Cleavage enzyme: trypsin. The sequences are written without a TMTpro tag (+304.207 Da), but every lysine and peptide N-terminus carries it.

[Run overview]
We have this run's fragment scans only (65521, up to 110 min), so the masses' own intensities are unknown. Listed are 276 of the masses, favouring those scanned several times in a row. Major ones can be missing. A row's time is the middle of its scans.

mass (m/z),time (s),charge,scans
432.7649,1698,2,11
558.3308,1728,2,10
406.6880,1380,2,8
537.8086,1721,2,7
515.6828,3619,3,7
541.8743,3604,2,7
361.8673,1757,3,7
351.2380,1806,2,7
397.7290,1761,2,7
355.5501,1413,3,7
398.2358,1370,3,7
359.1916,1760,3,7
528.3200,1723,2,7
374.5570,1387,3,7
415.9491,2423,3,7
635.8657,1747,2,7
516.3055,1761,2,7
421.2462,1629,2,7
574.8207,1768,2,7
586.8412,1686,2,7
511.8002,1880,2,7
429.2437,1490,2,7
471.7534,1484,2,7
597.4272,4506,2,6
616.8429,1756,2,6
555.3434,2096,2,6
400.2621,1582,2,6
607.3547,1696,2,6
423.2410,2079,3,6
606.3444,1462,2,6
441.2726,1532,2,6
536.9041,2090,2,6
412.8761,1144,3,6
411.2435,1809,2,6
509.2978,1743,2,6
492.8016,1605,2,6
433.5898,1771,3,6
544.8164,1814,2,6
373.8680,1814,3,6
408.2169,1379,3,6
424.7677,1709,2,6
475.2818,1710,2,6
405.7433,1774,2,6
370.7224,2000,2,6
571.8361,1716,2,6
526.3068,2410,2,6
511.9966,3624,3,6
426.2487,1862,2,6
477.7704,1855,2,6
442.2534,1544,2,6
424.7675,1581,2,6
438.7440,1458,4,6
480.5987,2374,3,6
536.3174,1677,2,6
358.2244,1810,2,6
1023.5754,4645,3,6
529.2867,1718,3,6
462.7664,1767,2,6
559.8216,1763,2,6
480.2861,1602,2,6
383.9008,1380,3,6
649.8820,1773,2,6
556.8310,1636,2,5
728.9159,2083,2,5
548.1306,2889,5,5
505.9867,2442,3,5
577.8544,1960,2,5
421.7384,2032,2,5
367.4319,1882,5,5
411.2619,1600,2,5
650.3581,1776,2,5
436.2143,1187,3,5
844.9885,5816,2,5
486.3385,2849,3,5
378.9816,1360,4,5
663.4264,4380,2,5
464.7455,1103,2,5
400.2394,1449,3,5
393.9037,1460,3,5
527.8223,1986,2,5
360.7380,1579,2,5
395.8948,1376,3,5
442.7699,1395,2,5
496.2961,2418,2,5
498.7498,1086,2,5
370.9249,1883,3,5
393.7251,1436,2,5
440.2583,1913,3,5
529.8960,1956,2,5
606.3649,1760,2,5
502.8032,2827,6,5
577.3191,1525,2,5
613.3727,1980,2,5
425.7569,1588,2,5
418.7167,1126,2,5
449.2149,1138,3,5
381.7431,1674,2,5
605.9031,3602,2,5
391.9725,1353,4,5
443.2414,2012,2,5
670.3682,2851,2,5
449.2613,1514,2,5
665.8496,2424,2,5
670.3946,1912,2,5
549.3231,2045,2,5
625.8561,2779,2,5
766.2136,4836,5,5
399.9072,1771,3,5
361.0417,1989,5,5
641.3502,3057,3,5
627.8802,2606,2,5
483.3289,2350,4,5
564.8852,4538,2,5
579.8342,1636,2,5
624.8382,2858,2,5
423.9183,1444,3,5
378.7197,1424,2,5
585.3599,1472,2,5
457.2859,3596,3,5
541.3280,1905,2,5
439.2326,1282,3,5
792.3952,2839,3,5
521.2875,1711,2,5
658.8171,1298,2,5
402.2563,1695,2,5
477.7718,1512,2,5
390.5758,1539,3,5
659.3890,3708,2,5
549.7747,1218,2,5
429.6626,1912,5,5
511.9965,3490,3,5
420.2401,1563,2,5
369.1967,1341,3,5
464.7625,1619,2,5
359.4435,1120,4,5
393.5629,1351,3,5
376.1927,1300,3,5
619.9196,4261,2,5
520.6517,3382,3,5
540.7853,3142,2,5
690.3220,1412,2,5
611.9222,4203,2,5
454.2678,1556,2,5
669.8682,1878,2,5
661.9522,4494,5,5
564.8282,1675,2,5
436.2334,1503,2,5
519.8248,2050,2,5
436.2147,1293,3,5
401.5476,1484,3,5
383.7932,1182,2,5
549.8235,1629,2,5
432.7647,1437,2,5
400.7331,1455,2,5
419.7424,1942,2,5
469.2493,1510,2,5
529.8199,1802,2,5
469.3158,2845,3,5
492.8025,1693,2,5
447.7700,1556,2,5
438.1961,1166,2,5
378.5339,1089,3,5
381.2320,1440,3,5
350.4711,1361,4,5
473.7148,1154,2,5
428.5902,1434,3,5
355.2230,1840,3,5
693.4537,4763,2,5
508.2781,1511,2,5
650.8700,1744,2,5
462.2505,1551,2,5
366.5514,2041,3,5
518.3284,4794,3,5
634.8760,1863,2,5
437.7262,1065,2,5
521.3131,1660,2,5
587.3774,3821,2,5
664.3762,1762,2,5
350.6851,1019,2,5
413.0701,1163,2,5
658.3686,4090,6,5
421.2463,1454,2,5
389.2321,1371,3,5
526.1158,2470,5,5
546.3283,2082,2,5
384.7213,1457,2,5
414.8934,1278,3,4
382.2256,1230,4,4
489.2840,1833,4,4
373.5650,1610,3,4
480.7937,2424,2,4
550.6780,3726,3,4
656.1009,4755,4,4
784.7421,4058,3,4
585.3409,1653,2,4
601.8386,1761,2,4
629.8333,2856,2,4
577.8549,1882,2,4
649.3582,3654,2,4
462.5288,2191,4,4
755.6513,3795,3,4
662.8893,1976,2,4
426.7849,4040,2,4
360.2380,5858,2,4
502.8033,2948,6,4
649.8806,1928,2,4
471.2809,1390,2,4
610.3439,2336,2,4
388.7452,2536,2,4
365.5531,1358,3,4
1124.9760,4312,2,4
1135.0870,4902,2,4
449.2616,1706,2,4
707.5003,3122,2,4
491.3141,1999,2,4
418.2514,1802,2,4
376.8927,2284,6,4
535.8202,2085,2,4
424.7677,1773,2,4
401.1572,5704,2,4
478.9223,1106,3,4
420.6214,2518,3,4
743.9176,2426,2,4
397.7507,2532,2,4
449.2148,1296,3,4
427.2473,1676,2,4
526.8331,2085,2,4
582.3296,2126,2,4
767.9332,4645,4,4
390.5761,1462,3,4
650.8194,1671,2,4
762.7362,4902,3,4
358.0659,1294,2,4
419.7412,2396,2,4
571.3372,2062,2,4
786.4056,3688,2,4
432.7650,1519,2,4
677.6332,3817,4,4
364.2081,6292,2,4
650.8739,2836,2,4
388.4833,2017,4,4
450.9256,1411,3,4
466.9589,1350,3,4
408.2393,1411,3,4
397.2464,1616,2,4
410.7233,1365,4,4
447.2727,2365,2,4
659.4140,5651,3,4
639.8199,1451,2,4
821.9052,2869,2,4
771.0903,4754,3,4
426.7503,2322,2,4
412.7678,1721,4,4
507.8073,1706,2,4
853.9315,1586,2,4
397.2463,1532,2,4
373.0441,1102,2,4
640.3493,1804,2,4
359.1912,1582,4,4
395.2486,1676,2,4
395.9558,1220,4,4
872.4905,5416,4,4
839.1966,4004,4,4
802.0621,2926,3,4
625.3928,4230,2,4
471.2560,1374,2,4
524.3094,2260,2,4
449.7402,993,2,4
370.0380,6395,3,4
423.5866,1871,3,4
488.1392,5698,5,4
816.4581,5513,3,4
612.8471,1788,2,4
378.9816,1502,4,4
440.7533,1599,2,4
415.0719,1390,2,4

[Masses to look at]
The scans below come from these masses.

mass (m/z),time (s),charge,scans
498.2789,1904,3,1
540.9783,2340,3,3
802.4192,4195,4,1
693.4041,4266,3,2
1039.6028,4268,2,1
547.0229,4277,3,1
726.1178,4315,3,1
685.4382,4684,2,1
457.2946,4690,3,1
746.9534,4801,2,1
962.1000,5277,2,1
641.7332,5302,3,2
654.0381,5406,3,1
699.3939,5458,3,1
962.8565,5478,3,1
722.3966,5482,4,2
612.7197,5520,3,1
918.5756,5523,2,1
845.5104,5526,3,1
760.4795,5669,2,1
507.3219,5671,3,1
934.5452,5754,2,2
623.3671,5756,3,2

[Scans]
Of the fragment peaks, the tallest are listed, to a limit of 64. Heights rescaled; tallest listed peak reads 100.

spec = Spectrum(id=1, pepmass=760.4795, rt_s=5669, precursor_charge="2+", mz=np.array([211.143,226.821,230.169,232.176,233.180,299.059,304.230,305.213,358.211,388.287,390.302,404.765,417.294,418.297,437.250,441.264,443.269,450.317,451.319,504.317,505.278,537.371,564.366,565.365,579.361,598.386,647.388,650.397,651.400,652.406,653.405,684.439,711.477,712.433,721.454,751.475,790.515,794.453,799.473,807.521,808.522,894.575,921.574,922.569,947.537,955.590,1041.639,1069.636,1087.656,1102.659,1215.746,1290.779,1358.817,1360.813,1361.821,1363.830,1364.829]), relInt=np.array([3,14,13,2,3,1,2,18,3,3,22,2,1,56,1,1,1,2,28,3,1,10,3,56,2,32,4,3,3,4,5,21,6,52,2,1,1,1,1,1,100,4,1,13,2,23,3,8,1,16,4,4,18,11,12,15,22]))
Matched peaks: 451.319 y1+; 598.386 y2+; 711.477 y3+; 808.522 y4+; 404.765 y4++; 955.590 y5+; 1102.659 y6+; 418.297 b1+; 565.365 b2+; 712.433 b3+; 922.569 b5+; 1069.636 b6+; 790.515 y4-H2O+; 390.302 a1+; 537.371 a2+; 684.439 a3+; 894.575 a5+; 1041.639 a6+; 751.475 precursor-H2O++; 211.143 int(PL); 358.211 int(FPL); 505.278 int(FFPL); 305.213 tag ion
Hits: {"LFFPLFK": "secure"}

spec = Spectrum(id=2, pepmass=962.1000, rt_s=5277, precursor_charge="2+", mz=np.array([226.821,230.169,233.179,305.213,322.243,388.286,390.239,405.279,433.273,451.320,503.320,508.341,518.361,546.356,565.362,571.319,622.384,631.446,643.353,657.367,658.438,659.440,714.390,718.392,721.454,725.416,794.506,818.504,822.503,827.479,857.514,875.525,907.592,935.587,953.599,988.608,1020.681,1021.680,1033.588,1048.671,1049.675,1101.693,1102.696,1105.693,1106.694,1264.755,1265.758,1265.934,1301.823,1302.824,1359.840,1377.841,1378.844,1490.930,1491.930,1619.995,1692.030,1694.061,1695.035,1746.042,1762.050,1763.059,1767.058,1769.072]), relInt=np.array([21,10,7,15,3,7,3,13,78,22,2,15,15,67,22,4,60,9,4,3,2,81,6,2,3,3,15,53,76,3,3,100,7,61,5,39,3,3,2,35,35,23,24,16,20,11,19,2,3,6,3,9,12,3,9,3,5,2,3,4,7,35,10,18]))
Matched peaks: 451.320 y1+; 508.341 y2+; 565.362 y3+; 622.384 y4+; 721.454 y5+; 818.504 y6+; 875.525 y7+; 988.608 y8+; 1101.693 y9+; 1264.755 y10+; 1377.841 y11+; 1490.930 y12+; 433.273 b1+; 546.356 b2+; 659.440 b3+; 822.503 b4+; 935.587 b5+; 1048.671 b6+; 1105.693 b7+; 1301.823 b9+; 405.279 a1+; 518.361 a2+; 631.446 a3+; 794.506 a4+; 907.592 a5+; 1020.681 a6+; 390.239 int(ILY); 503.320 int(ILYL); 305.213 tag ion; 1021.680 a6+ M+1; 1049.675 b6+ M+1; 1102.696 y9+ M+1; 1106.694 b7+ M+1; 1378.844 y11+ M+1
Hits: {"QILYLLGPVGGGK": "secure"}

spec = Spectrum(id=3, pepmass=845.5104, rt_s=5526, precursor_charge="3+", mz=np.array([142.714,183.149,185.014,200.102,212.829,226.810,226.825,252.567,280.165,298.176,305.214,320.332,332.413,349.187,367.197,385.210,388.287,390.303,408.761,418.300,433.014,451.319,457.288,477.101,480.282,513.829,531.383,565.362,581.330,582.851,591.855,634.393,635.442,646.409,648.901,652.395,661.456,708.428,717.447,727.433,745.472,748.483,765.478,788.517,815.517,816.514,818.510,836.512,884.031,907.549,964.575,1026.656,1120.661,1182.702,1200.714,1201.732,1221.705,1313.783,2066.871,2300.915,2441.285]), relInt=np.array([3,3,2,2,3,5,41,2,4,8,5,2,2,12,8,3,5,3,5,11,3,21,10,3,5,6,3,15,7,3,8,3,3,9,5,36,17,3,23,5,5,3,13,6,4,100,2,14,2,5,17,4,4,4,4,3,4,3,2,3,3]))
Matched peaks: 451.319 y1+; 565.362 y2+; 652.395 y3+; 765.478 y4+; 836.512 y5+; 907.549 y6+; 964.575 y7+; 1120.661 y9+; 1221.705 y10+; 418.300 b1+; 531.383 b2+; 646.409 b3+; 717.447 b4+; 816.514 b5+; 1026.656 b7+; 1200.714 b9+; 818.510 y5-H2O+; 1182.702 b9-H2O+; 390.303 a1+; 788.517 a5+; 200.102 int(GAA); 280.165 int(PLS-H2O); 298.176 int(PLS); 385.210 int(PLSS); 305.214 tag ion
Hits: {"LLDAVPLSSLTGVGAALSNK": "probable"}

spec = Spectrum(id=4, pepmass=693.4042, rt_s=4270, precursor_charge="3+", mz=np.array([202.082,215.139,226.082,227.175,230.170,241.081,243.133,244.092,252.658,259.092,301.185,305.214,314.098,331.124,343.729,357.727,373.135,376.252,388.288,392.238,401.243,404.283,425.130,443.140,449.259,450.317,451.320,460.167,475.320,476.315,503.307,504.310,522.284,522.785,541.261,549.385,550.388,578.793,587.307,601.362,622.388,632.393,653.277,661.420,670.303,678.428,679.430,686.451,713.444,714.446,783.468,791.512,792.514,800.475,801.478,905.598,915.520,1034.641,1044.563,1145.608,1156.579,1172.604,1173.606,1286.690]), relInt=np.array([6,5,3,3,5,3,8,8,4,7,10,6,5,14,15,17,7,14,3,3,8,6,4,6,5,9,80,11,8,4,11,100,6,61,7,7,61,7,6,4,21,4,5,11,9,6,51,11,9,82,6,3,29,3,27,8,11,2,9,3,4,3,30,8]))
Matched peaks: 451.320 y1+; 550.388 y2+; 679.430 y3+; 792.514 y4+; 905.598 y5+; 1034.641 y6+; 376.252 b1+; 504.310 b2+; 601.362 b3+; 714.446 b4+; 801.478 b5+; 915.520 b6+; 1044.563 b7+; 1173.606 b8+; 1286.690 b9+; 661.420 y3-H2O+; 783.468 b5-H2O+; 1156.579 b8-NH3+; 476.315 a2+; 686.451 a4+; 1145.608 a8+; 202.082 int(SN); 215.139 int(EL-CO); 226.082 int(NE-H2O); 227.175 int(LL); 241.081 int(EE-H2O); 243.133 int(EL); 244.092 int(NE); 259.092 int(EE); 331.124 int(SNE); 373.135 int(NEE); 460.167 int(SNEE); 541.261 int(PISNE); 670.303 int(PISNEE); 305.214 tag ion
Hits: {"AQPISNEELLEVK": "secure"}

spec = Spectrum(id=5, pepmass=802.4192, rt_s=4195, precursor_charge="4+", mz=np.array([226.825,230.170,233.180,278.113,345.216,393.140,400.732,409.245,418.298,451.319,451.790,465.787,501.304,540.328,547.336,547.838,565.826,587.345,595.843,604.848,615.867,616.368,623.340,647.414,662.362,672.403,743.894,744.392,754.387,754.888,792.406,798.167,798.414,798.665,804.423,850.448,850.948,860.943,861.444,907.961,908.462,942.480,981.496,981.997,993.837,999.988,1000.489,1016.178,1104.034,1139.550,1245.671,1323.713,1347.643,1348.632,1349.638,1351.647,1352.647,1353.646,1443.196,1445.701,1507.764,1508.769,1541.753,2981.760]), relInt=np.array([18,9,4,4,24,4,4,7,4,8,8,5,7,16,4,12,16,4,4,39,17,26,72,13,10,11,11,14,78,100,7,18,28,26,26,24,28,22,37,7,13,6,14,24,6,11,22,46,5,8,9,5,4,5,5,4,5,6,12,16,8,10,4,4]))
Matched peaks: 540.328 y7++; 604.848 y8++; 1323.713 y9+; 662.362 y9++; 743.894 y10++; 850.448 y12++; 907.961 y13++; 981.496 y14++; 418.298 b1+; 345.216 b3++; 409.245 b4++; 465.787 b5++; 501.304 b6++; 565.826 b7++; 1245.671 b8+; 623.340 b8++; 1507.764 b10+; 754.387 b10++; 860.943 b12++; 942.480 b13++; 999.988 b14++; 647.414 y3-NH3+; 595.843 y8-H2O++; 792.406 y11-NH3++; 672.403 b3-NH3+; 400.732 b4-NH3++; 798.167 precursor-NH3++++; 278.113 int(NY); 393.140 int(NYD); 744.392 y10++ M+1; 754.888 b10++ M+1; 798.414 precursor-NH3++++ M+1; 798.665 precursor-NH3++++ M+2; 850.948 y12++ M+1; 861.444 b12++ M+1; 908.462 y13++ M+1; 981.997 y14++ M+1; 1000.489 b14++ M+1; 1508.769 b10+ M+1
Hits: {"LRDQLAEDFDVNYDESQSIGKR": "secure"}

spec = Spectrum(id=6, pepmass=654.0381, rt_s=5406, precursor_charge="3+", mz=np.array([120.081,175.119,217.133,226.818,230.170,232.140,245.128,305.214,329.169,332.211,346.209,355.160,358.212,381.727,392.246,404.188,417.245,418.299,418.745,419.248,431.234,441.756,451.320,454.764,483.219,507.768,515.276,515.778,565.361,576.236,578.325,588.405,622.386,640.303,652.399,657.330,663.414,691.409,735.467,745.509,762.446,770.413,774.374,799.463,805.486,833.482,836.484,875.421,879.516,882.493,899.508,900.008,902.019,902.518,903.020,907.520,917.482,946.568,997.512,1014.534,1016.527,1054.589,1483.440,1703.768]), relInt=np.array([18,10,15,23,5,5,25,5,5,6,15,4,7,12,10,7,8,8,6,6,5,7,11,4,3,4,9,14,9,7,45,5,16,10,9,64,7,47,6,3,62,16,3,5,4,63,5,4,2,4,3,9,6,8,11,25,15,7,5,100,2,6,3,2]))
Matched peaks: 175.119 y1+; 431.234 y3+; 657.330 y5+; 329.169 y5++; 770.413 y6+; 917.482 y7+; 1014.534 y8+; 507.768 y8++; 392.246 b1+; 578.325 b2+; 691.409 b3+; 762.446 b4+; 833.482 b5+; 946.568 b6+; 640.303 y5-NH3+; 997.512 y8-NH3+; 663.414 a3+; 805.486 a5+; 217.133 int(PF-CO); 245.128 int(PF); 355.160 int(PEQ); 358.212 int(IPF); 483.219 int(PEQQ); 120.081 Imm-F; 305.214 tag ion
Hits: {"SWIAAIPFLPEQQR": "secure"}

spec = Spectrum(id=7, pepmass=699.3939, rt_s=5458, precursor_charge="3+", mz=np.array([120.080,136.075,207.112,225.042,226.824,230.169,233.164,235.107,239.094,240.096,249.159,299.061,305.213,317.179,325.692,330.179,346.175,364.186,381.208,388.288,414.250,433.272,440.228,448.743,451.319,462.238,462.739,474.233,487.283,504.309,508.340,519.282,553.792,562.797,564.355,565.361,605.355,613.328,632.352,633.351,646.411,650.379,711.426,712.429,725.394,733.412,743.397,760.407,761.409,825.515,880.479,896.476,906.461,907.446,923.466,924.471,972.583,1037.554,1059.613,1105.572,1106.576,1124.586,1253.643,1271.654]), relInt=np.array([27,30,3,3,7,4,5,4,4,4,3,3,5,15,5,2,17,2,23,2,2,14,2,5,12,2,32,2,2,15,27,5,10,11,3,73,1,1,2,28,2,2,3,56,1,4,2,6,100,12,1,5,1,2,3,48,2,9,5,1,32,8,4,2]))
Matched peaks: 451.319 y1+; 508.340 y2+; 565.361 y3+; 712.429 y4+; 825.515 y5+; 972.583 y6+; 1059.613 y7+; 433.272 b1+; 504.309 b2+; 633.351 b3+; 761.409 b4+; 924.471 b5+; 1037.554 b6+; 1124.586 b7+; 1271.654 b8+; 487.283 b2-NH3+; 743.397 b4-H2O+; 906.461 b5-H2O+; 907.446 b5-NH3+; 1106.576 b7-H2O+; 1253.643 b8-H2O+; 605.355 a3+; 733.412 a4+; 896.476 a5+; 207.112 int(SF-CO); 235.107 int(SF); 346.175 int(YIS-H2O); 364.186 int(YIS); 120.080 Imm-F; 136.075 Imm-Y; 305.213 tag ion
Hits: {"QAEQYISFLFGGK": "secure"}

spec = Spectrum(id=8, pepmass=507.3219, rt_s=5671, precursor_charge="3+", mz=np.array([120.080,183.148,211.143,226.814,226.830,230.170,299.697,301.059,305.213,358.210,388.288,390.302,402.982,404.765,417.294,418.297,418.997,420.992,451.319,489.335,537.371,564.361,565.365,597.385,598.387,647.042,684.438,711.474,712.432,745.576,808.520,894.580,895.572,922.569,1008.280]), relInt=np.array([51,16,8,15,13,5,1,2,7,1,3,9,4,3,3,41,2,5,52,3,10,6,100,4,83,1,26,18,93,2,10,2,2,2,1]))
Same neutral mass as scan 1, in a different charge state and at about the same time. Shared peaks include that scan's b2+, b3+, b5+, y1+, y2+, y3+, y4+ and y4++.
Matched peaks: 451.319 y1+; 598.387 y2+; 299.697 y2++; 711.474 y3+; 808.520 y4+; 404.765 y4++; 418.297 b1+; 565.365 b2+; 712.432 b3+; 922.569 b5+; 390.302 a1+; 537.371 a2+; 684.438 a3+; 894.580 a5+; 183.148 int(PL-CO); 211.143 int(PL); 358.210 int(FPL); 120.080 Imm-F; 305.213 tag ion
Hits: {"LFFPLFK": "secure"}

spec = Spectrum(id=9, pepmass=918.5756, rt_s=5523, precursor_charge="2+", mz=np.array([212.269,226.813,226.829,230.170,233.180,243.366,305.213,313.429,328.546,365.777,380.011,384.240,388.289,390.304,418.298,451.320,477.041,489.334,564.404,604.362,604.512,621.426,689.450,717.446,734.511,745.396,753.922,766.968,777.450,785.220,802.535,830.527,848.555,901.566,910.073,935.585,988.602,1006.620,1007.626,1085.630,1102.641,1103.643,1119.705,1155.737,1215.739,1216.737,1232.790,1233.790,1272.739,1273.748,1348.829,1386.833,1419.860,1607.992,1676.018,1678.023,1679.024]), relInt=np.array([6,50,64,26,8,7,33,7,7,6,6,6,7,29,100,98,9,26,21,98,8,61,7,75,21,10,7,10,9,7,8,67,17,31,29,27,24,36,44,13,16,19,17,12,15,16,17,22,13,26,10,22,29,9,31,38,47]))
Matched peaks: 451.320 y1+; 564.404 y2+; 621.426 y3+; 734.511 y4+; 848.555 y5+; 935.585 y6+; 1006.620 y7+; 1119.705 y8+; 1232.790 y9+; 418.298 b1+; 489.334 b2+; 604.362 b3+; 717.446 b4+; 830.527 b5+; 901.566 b6+; 988.602 b7+; 1102.641 b8+; 1272.739 b10+; 390.304 a1+; 689.450 a4+; 802.535 a5+; 305.213 tag ion; 1007.626 y7+ M+1; 1103.643 b8+ M+1; 1233.790 y9+ M+1
Hits: {"IADLIASNLGIK": "secure"}

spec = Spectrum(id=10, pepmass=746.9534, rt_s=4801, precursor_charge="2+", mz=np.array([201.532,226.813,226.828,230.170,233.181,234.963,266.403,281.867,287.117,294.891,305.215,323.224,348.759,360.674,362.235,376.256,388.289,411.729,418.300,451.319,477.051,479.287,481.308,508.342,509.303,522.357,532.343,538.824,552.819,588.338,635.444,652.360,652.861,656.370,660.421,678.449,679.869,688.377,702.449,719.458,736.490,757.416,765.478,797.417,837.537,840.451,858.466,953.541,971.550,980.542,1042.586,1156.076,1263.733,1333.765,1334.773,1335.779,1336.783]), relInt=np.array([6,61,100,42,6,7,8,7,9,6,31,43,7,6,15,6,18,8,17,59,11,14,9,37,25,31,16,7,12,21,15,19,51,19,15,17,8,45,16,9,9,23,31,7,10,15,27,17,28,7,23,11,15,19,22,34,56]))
Matched peaks: 451.319 y1+; 522.357 y2+; 635.444 y3+; 736.490 y4+; 837.537 y5+; 362.235 b1+; 509.303 b2+; 656.370 b3+; 757.416 b4+; 858.466 b5+; 971.550 b6+; 1042.586 b7+; 719.458 y4-NH3+; 840.451 b5-H2O+; 953.541 b6-H2O+; 481.308 a2+; 305.215 tag ion
Hits: {"GFFTTLAK": "secure"}

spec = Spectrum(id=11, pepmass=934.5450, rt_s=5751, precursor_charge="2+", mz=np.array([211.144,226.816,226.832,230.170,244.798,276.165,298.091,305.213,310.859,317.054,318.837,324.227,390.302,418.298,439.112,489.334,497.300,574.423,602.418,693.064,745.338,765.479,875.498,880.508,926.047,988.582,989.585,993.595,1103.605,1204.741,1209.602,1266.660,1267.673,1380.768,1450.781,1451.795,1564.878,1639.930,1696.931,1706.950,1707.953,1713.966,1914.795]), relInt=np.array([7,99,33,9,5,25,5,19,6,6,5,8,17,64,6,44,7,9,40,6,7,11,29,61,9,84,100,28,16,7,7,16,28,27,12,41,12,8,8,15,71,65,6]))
Matched peaks: 276.165 y2+; 875.498 y7+; 988.582 y8+; 1103.605 y9+; 1266.660 y10+; 1450.781 y12+; 418.298 b1+; 489.334 b2+; 602.418 b3+; 765.479 b4+; 880.508 b5+; 993.595 b6+; 390.302 a1+; 574.423 a3+; 211.144 int(IP); 324.227 int(IPL); 305.213 tag ion; 989.585 y8+ M+1
Hits: {"LAIYDIPLLFETR": "secure"}

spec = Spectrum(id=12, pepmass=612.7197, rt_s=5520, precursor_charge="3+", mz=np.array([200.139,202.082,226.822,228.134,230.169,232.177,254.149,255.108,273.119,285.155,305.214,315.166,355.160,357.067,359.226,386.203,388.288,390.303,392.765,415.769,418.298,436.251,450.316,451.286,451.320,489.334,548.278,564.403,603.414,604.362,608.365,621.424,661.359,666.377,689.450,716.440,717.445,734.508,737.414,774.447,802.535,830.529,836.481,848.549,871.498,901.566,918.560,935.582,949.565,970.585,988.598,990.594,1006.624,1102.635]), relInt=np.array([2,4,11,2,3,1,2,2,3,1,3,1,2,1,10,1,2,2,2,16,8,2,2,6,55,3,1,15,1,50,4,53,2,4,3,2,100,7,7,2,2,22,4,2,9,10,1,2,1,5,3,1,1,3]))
The same neutral mass as scan 9, in a different charge state and at about the same time. Shared peaks include that scan's b8+, y1+, y2+, y3+, y4+, y5+, y6+ and y7+.
Matched peaks: 451.320 y1+; 564.403 y2+; 621.424 y3+; 734.508 y4+; 848.549 y5+; 935.582 y6+; 1006.624 y7+; 418.298 b1+; 489.334 b2+; 604.362 b3+; 717.445 b4+; 830.529 b5+; 901.566 b6+; 988.598 b7+; 1102.635 b8+; 603.414 y3-H2O+; 918.560 y6-NH3+; 970.585 b7-H2O+; 390.303 a1+; 689.450 a4+; 802.535 a5+; 200.139 int(NL-CO); 202.082 int(SN); 228.134 int(NL); 255.108 int(ASN-H2O); 273.119 int(ASN); 285.155 int(NLG); 315.166 int(SNL); 386.203 int(IASN); 305.214 tag ion
Hits: {"IADLIASNLGIK": "secure"}

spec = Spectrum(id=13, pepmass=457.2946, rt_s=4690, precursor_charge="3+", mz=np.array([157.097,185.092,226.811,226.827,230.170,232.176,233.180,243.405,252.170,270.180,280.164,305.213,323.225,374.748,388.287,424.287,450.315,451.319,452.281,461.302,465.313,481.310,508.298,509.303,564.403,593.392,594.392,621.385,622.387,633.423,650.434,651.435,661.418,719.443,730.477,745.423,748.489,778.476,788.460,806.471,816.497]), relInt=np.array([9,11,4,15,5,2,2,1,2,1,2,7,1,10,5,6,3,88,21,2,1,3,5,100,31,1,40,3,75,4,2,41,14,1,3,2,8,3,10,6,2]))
Matched peaks: 451.319 y1+; 564.403 y2+; 651.435 y3+; 748.489 y4+; 374.748 y4++; 452.281 b1+; 509.303 b2+; 622.387 b3+; 719.443 b4+; 806.471 b5+; 633.423 y3-H2O+; 730.477 y4-H2O+; 788.460 b5-H2O+; 424.287 a1+; 481.310 a2+; 594.392 a3+; 778.476 a5+; 157.097 int(PS-CO); 185.092 int(PS); 305.213 tag ion
Hits: {"FGLPSIK": "secure"}

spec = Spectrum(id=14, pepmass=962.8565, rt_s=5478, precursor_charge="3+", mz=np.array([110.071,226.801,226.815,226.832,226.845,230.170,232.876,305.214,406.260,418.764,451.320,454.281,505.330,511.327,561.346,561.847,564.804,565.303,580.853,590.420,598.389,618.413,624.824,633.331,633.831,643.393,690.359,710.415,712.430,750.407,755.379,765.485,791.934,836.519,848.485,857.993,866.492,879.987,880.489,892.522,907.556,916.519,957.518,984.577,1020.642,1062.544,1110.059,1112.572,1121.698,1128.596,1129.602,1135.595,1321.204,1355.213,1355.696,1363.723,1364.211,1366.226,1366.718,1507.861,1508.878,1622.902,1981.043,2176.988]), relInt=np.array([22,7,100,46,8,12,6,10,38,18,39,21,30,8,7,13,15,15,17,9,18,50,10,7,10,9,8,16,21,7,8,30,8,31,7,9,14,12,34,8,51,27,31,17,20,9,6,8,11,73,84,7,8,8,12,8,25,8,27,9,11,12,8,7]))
Matched peaks: 451.320 y1+; 598.389 y2+; 712.430 y3+; 916.519 y5+; 1128.596 y7+; 564.804 y7++; 633.331 y8++; 690.359 y9++; 406.260 b1+; 505.330 b2+; 618.413 b3+; 765.485 b4+; 836.519 b5+; 907.556 b6+; 1020.642 b7+; 1121.698 b8+; 1507.861 b12+; 879.987 b14++; 624.824 y8-NH3++; 590.420 a3+; 110.071 Imm-H; 305.214 tag ion; 565.303 y7++ M+1; 633.831 y8++ M+1; 1129.602 y7+ M+1
Hits: {"TVLFAALTGSLENHPDGFNFK": "secure"}

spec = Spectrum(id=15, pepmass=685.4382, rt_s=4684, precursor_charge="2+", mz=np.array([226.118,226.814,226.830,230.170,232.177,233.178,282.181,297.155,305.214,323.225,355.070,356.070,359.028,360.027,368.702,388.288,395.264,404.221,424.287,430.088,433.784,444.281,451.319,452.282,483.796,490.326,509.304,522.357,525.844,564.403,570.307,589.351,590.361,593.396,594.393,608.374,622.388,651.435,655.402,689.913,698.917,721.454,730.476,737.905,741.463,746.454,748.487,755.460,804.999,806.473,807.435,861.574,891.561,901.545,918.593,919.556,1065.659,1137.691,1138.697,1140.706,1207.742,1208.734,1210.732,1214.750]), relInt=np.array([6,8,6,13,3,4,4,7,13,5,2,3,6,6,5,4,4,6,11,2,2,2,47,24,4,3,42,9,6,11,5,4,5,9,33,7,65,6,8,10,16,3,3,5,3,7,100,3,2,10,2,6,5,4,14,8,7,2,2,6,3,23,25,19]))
Same neutral mass as scan 13, in a different charge state and at about the same time. The peaks in common include scan 13's b1+, b2+, b3+, b5+, y1+, y2+, y3+ and y4+.
Matched peaks: 451.319 y1+; 564.403 y2+; 651.435 y3+; 748.487 y4+; 861.574 y5+; 918.593 y6+; 452.282 b1+; 509.304 b2+; 622.388 b3+; 806.473 b5+; 919.556 b6+; 730.476 y4-H2O+; 901.545 b6-H2O+; 424.287 a1+; 594.393 a3+; 891.561 a6+; 305.214 tag ion
Hits: {"FGLPSIK": "secure"}

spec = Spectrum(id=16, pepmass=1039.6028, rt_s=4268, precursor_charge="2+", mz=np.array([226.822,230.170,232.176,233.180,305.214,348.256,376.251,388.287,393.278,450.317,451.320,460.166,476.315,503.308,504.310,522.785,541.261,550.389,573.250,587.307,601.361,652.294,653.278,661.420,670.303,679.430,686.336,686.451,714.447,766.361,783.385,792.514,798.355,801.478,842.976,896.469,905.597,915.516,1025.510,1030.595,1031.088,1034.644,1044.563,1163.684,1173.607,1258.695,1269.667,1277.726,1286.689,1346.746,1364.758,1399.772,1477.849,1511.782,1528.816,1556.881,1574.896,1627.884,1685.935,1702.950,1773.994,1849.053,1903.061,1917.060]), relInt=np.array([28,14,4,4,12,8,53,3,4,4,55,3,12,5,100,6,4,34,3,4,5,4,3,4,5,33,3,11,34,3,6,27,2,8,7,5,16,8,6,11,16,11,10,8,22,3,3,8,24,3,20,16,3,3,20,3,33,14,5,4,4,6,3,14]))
Same neutral mass as scan 4, in a different charge state and at about the same time. Recurring here: that scan's b8+, b9+, y1+, y2+, y3+, y4+, y5+ and y6+.
Matched peaks: 451.320 y1+; 550.389 y2+; 679.430 y3+; 792.514 y4+; 905.597 y5+; 1034.644 y6+; 1163.684 y7+; 1277.726 y8+; 1364.758 y9+; 1477.849 y10+; 1574.896 y11+; 1702.950 y12+; 376.251 b1+; 504.310 b2+; 601.361 b3+; 714.447 b4+; 801.478 b5+; 915.516 b6+; 1044.563 b7+; 1173.607 b8+; 1286.689 b9+; 1399.772 b10+; 1528.816 b11+; 1627.884 b12+; 661.420 y3-H2O+; 1346.746 y9-H2O+; 1556.881 y11-H2O+; 1685.935 y12-NH3+; 842.976 y12-H2O++; 1269.667 b9-NH3+; 1511.782 b11-NH3+; 348.256 a1+; 476.315 a2+; 686.451 a4+; 1258.695 a9+; 1030.595 precursor-H2O++; 1031.088 precursor-NH3++; 460.166 int(SNEE); 541.261 int(PISNE); 670.303 int(PISNEE); 305.214 tag ion
Hits: {"AQPISNEELLEVK": "secure"}

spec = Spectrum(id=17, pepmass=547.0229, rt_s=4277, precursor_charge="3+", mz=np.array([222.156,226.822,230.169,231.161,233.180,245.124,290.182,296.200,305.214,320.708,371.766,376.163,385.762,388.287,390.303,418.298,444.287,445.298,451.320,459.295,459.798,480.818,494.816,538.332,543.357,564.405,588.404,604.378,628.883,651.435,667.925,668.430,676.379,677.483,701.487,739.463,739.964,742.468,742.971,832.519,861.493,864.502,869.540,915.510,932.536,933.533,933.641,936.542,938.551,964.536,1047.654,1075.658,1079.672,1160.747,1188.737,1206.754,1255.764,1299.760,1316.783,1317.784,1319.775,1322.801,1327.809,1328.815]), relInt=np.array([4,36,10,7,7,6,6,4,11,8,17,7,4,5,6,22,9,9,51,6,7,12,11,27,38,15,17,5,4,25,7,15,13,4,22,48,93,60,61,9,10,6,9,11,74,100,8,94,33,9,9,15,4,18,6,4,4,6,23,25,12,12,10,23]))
Matched peaks: 451.320 y1+; 564.405 y2+; 651.435 y3+; 869.540 y5+; 1079.672 y7+; 231.161 b1++; 385.762 b4++; 459.295 b5++; 494.816 b6++; 1075.658 b7+; 538.332 b7++; 1188.737 b8+; 543.357 b2-NH3+; 320.708 b3-NH3++; 1160.747 a8+; 305.214 tag ion; 459.798 b5++ M+1
Hits: {"RVPIFASIK": "secure"}

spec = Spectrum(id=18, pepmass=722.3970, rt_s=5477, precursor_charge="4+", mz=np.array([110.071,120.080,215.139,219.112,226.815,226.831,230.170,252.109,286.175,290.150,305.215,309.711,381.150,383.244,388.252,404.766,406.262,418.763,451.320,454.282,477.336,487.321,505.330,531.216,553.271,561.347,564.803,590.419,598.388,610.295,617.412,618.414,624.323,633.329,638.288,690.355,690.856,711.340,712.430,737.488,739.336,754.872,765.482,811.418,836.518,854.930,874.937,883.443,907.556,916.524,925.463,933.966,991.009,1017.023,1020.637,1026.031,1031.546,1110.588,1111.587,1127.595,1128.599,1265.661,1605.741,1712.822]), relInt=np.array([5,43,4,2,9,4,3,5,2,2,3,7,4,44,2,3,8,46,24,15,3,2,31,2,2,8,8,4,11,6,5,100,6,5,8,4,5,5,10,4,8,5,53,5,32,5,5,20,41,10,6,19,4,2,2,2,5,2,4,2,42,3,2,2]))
The same neutral mass as scan 14, at another charge and at about the same time. Recurring here: scan 14's y1+, y2+, y3+, y5+, y7+, y7++, y8++ and y9++.
Matched peaks: 451.320 y1+; 598.388 y2+; 712.430 y3+; 916.524 y5+; 1031.546 y6+; 1128.599 y7+; 564.803 y7++; 1265.661 y8+; 633.329 y8++; 690.355 y9++; 754.872 y10++; 811.418 y11++; 854.930 y12++; 883.443 y13++; 933.966 y14++; 1026.031 y16++; 406.262 b1+; 505.330 b2+; 618.414 b3+; 765.482 b4+; 836.518 b5+; 907.556 b6+; 1020.637 b7+; 1110.588 y7-H2O+; 624.323 y8-H2O++; 874.937 y13-NH3++; 925.463 y14-NH3++; 1017.023 y16-H2O++; 487.321 b2-H2O+; 477.336 a2+; 590.419 a3+; 737.488 a4+; 215.139 int(LT); 219.112 int(FA); 252.109 int(NH); 286.175 int(ALT); 290.150 int(FAA); 381.150 int(ENH); 531.216 int(PDGFN); 110.071 Imm-H; 120.080 Imm-F; 305.215 tag ion; 690.856 y9++ M+1
Hits: {"TVLFAALTGSLENHPDGFNFK": "secure"}

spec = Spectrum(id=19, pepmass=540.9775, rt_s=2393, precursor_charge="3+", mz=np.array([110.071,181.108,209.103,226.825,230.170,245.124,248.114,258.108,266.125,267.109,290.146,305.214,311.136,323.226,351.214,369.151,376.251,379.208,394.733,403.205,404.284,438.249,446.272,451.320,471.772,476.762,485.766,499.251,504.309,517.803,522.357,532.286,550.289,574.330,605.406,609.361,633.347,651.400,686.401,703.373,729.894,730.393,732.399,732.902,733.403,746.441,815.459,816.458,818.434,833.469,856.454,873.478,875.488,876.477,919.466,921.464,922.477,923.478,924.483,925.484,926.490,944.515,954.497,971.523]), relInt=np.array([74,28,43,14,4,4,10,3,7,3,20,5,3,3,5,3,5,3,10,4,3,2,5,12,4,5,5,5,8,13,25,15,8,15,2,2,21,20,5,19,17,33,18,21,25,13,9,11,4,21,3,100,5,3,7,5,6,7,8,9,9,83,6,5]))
Matched peaks: 451.320 y1+; 522.357 y2+; 651.400 y3+; 394.733 y4++; 875.488 y5+; 438.249 y5++; 376.251 b1+; 504.309 b2+; 633.347 b3+; 746.441 b4+; 833.469 b5+; 485.766 b6++; 550.289 b7++; 815.459 b5-H2O+; 476.762 b6-H2O++; 110.071 Imm-H; 305.214 tag ion
Hits: {"AQELSHEAK": "secure"}

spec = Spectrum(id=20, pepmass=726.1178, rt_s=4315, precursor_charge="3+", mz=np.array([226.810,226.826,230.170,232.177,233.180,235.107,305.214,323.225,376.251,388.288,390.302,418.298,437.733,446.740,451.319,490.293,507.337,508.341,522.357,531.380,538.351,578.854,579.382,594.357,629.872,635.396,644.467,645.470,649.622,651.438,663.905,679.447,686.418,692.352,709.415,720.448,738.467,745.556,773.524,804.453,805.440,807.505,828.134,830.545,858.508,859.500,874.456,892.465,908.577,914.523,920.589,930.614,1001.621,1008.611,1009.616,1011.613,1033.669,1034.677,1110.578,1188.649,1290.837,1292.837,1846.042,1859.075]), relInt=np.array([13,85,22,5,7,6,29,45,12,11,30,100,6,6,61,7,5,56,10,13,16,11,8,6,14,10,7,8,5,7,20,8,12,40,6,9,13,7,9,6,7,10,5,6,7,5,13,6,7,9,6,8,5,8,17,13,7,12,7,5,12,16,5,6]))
Matched peaks: nothing assigned
Hits: unidentified

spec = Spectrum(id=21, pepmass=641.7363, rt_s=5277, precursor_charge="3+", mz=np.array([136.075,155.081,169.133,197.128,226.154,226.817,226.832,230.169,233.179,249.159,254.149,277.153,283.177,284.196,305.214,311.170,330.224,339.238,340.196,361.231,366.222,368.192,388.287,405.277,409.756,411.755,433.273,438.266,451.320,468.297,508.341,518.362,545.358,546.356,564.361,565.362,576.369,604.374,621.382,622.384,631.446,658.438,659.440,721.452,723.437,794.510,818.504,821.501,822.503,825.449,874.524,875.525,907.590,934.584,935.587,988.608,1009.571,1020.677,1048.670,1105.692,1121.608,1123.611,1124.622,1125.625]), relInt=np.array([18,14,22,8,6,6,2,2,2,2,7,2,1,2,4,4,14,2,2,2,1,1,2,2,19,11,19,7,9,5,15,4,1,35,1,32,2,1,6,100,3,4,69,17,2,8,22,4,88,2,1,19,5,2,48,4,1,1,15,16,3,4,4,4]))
Same neutral mass as scan 2, at another charge and at about the same time. Shared peaks include scan 2's y1+, y2+, y3+, y4+, y5+, y6+, y7+ and y8+.
Matched peaks: 451.320 y1+; 508.341 y2+; 565.362 y3+; 622.384 y4+; 721.452 y5+; 361.231 y5++; 818.504 y6+; 409.756 y6++; 875.525 y7+; 438.266 y7++; 988.608 y8+; 433.273 b1+; 546.356 b2+; 659.440 b3+; 822.503 b4+; 935.587 b5+; 1048.670 b6+; 1105.692 b7+; 604.374 y4-H2O+; 405.277 a1+; 518.362 a2+; 631.446 a3+; 794.510 a4+; 907.590 a5+; 1020.677 a6+; 155.081 int(GP); 169.133 int(PV-CO); 197.128 int(PV); 249.159 int(LY-CO); 254.149 int(GPV); 277.153 int(LY); 284.196 int(LLG); 311.170 int(GPVG); 368.192 int(PVGGG); 136.075 Imm-Y; 305.214 tag ion
Hits: {"QILYLLGPVGGGK": "secure"}

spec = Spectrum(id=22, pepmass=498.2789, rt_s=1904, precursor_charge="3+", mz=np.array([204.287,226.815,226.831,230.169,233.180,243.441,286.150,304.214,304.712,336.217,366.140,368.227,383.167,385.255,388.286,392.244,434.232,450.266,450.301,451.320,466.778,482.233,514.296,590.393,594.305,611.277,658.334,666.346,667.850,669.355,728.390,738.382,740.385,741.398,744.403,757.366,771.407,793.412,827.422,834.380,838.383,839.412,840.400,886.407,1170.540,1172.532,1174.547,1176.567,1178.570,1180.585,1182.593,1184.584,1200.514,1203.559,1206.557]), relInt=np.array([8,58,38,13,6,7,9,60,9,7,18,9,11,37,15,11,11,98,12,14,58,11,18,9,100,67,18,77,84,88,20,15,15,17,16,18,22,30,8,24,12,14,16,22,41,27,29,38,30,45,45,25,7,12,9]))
Matched peaks: 304.214 y2++; 450.266 y4++; 392.244 b1+; 594.305 b3+; 757.366 b4+; 886.407 b5+; 590.393 y2-NH3+
Hits: {"SSDYEKR": "outside chance"}

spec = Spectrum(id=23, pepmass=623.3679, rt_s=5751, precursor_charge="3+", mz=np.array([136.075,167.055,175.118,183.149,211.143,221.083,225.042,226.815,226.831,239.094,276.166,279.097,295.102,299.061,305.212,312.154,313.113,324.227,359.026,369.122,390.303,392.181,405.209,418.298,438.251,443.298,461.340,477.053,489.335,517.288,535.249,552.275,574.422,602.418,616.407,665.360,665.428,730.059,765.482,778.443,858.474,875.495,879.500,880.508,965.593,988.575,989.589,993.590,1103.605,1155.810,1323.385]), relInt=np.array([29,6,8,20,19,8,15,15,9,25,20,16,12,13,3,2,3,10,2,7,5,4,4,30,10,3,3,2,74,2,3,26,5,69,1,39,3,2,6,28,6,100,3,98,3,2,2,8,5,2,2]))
Same neutral mass as scan 11, at another charge and at about the same time. Recurring here: scan 11's b3+, b4+, b5+, b6+, y2+, y7+, y8+ and y9+.
Matched peaks: 175.118 y1+; 276.166 y2+; 405.209 y3+; 552.275 y4+; 665.360 y5+; 778.443 y6+; 875.495 y7+; 438.251 y7++; 988.575 y8+; 1103.605 y9+; 418.298 b1+; 489.335 b2+; 602.418 b3+; 765.482 b4+; 880.508 b5+; 993.590 b6+; 535.249 y4-NH3+; 858.474 y7-NH3+; 390.303 a1+; 461.340 a2+; 574.422 a3+; 965.593 a6+; 183.149 int(IP-CO); 211.143 int(IP); 279.097 int(YD); 324.227 int(IPL); 392.181 int(IYD); 136.075 Imm-Y; 305.212 tag ion
Hits: {"LAIYDIPLLFETR": "secure"}

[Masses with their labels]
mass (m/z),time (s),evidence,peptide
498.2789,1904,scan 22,SSDYEKR (only a guess)
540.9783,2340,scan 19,AQELSHEAK
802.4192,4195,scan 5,LRDQLAEDFDVNYDESQSIGKR
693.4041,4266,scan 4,AQPISNEELLEVK
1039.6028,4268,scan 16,AQPISNEELLEVK
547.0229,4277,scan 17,RVPIFASIK
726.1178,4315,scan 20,no label
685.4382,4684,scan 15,FGLPSIK
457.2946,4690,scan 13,FGLPSIK
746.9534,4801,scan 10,GFFTTLAK
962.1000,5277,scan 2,QILYLLGPVGGGK
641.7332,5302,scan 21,QILYLLGPVGGGK
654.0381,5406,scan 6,SWIAAIPFLPEQQR
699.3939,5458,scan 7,QAEQYISFLFGGK
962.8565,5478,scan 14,TVLFAALTGSLENHPDGFNFK
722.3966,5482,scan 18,TVLFAALTGSLENHPDGFNFK
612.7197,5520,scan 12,IADLIASNLGIK
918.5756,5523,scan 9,IADLIASNLGIK
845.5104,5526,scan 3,LLDAVPLSSLTGVGAALSNK
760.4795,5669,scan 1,LFFPLFK
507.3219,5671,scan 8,LFFPLFK
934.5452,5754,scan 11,LAIYDIPLLFETR
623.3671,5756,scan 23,LAIYDIPLLFETR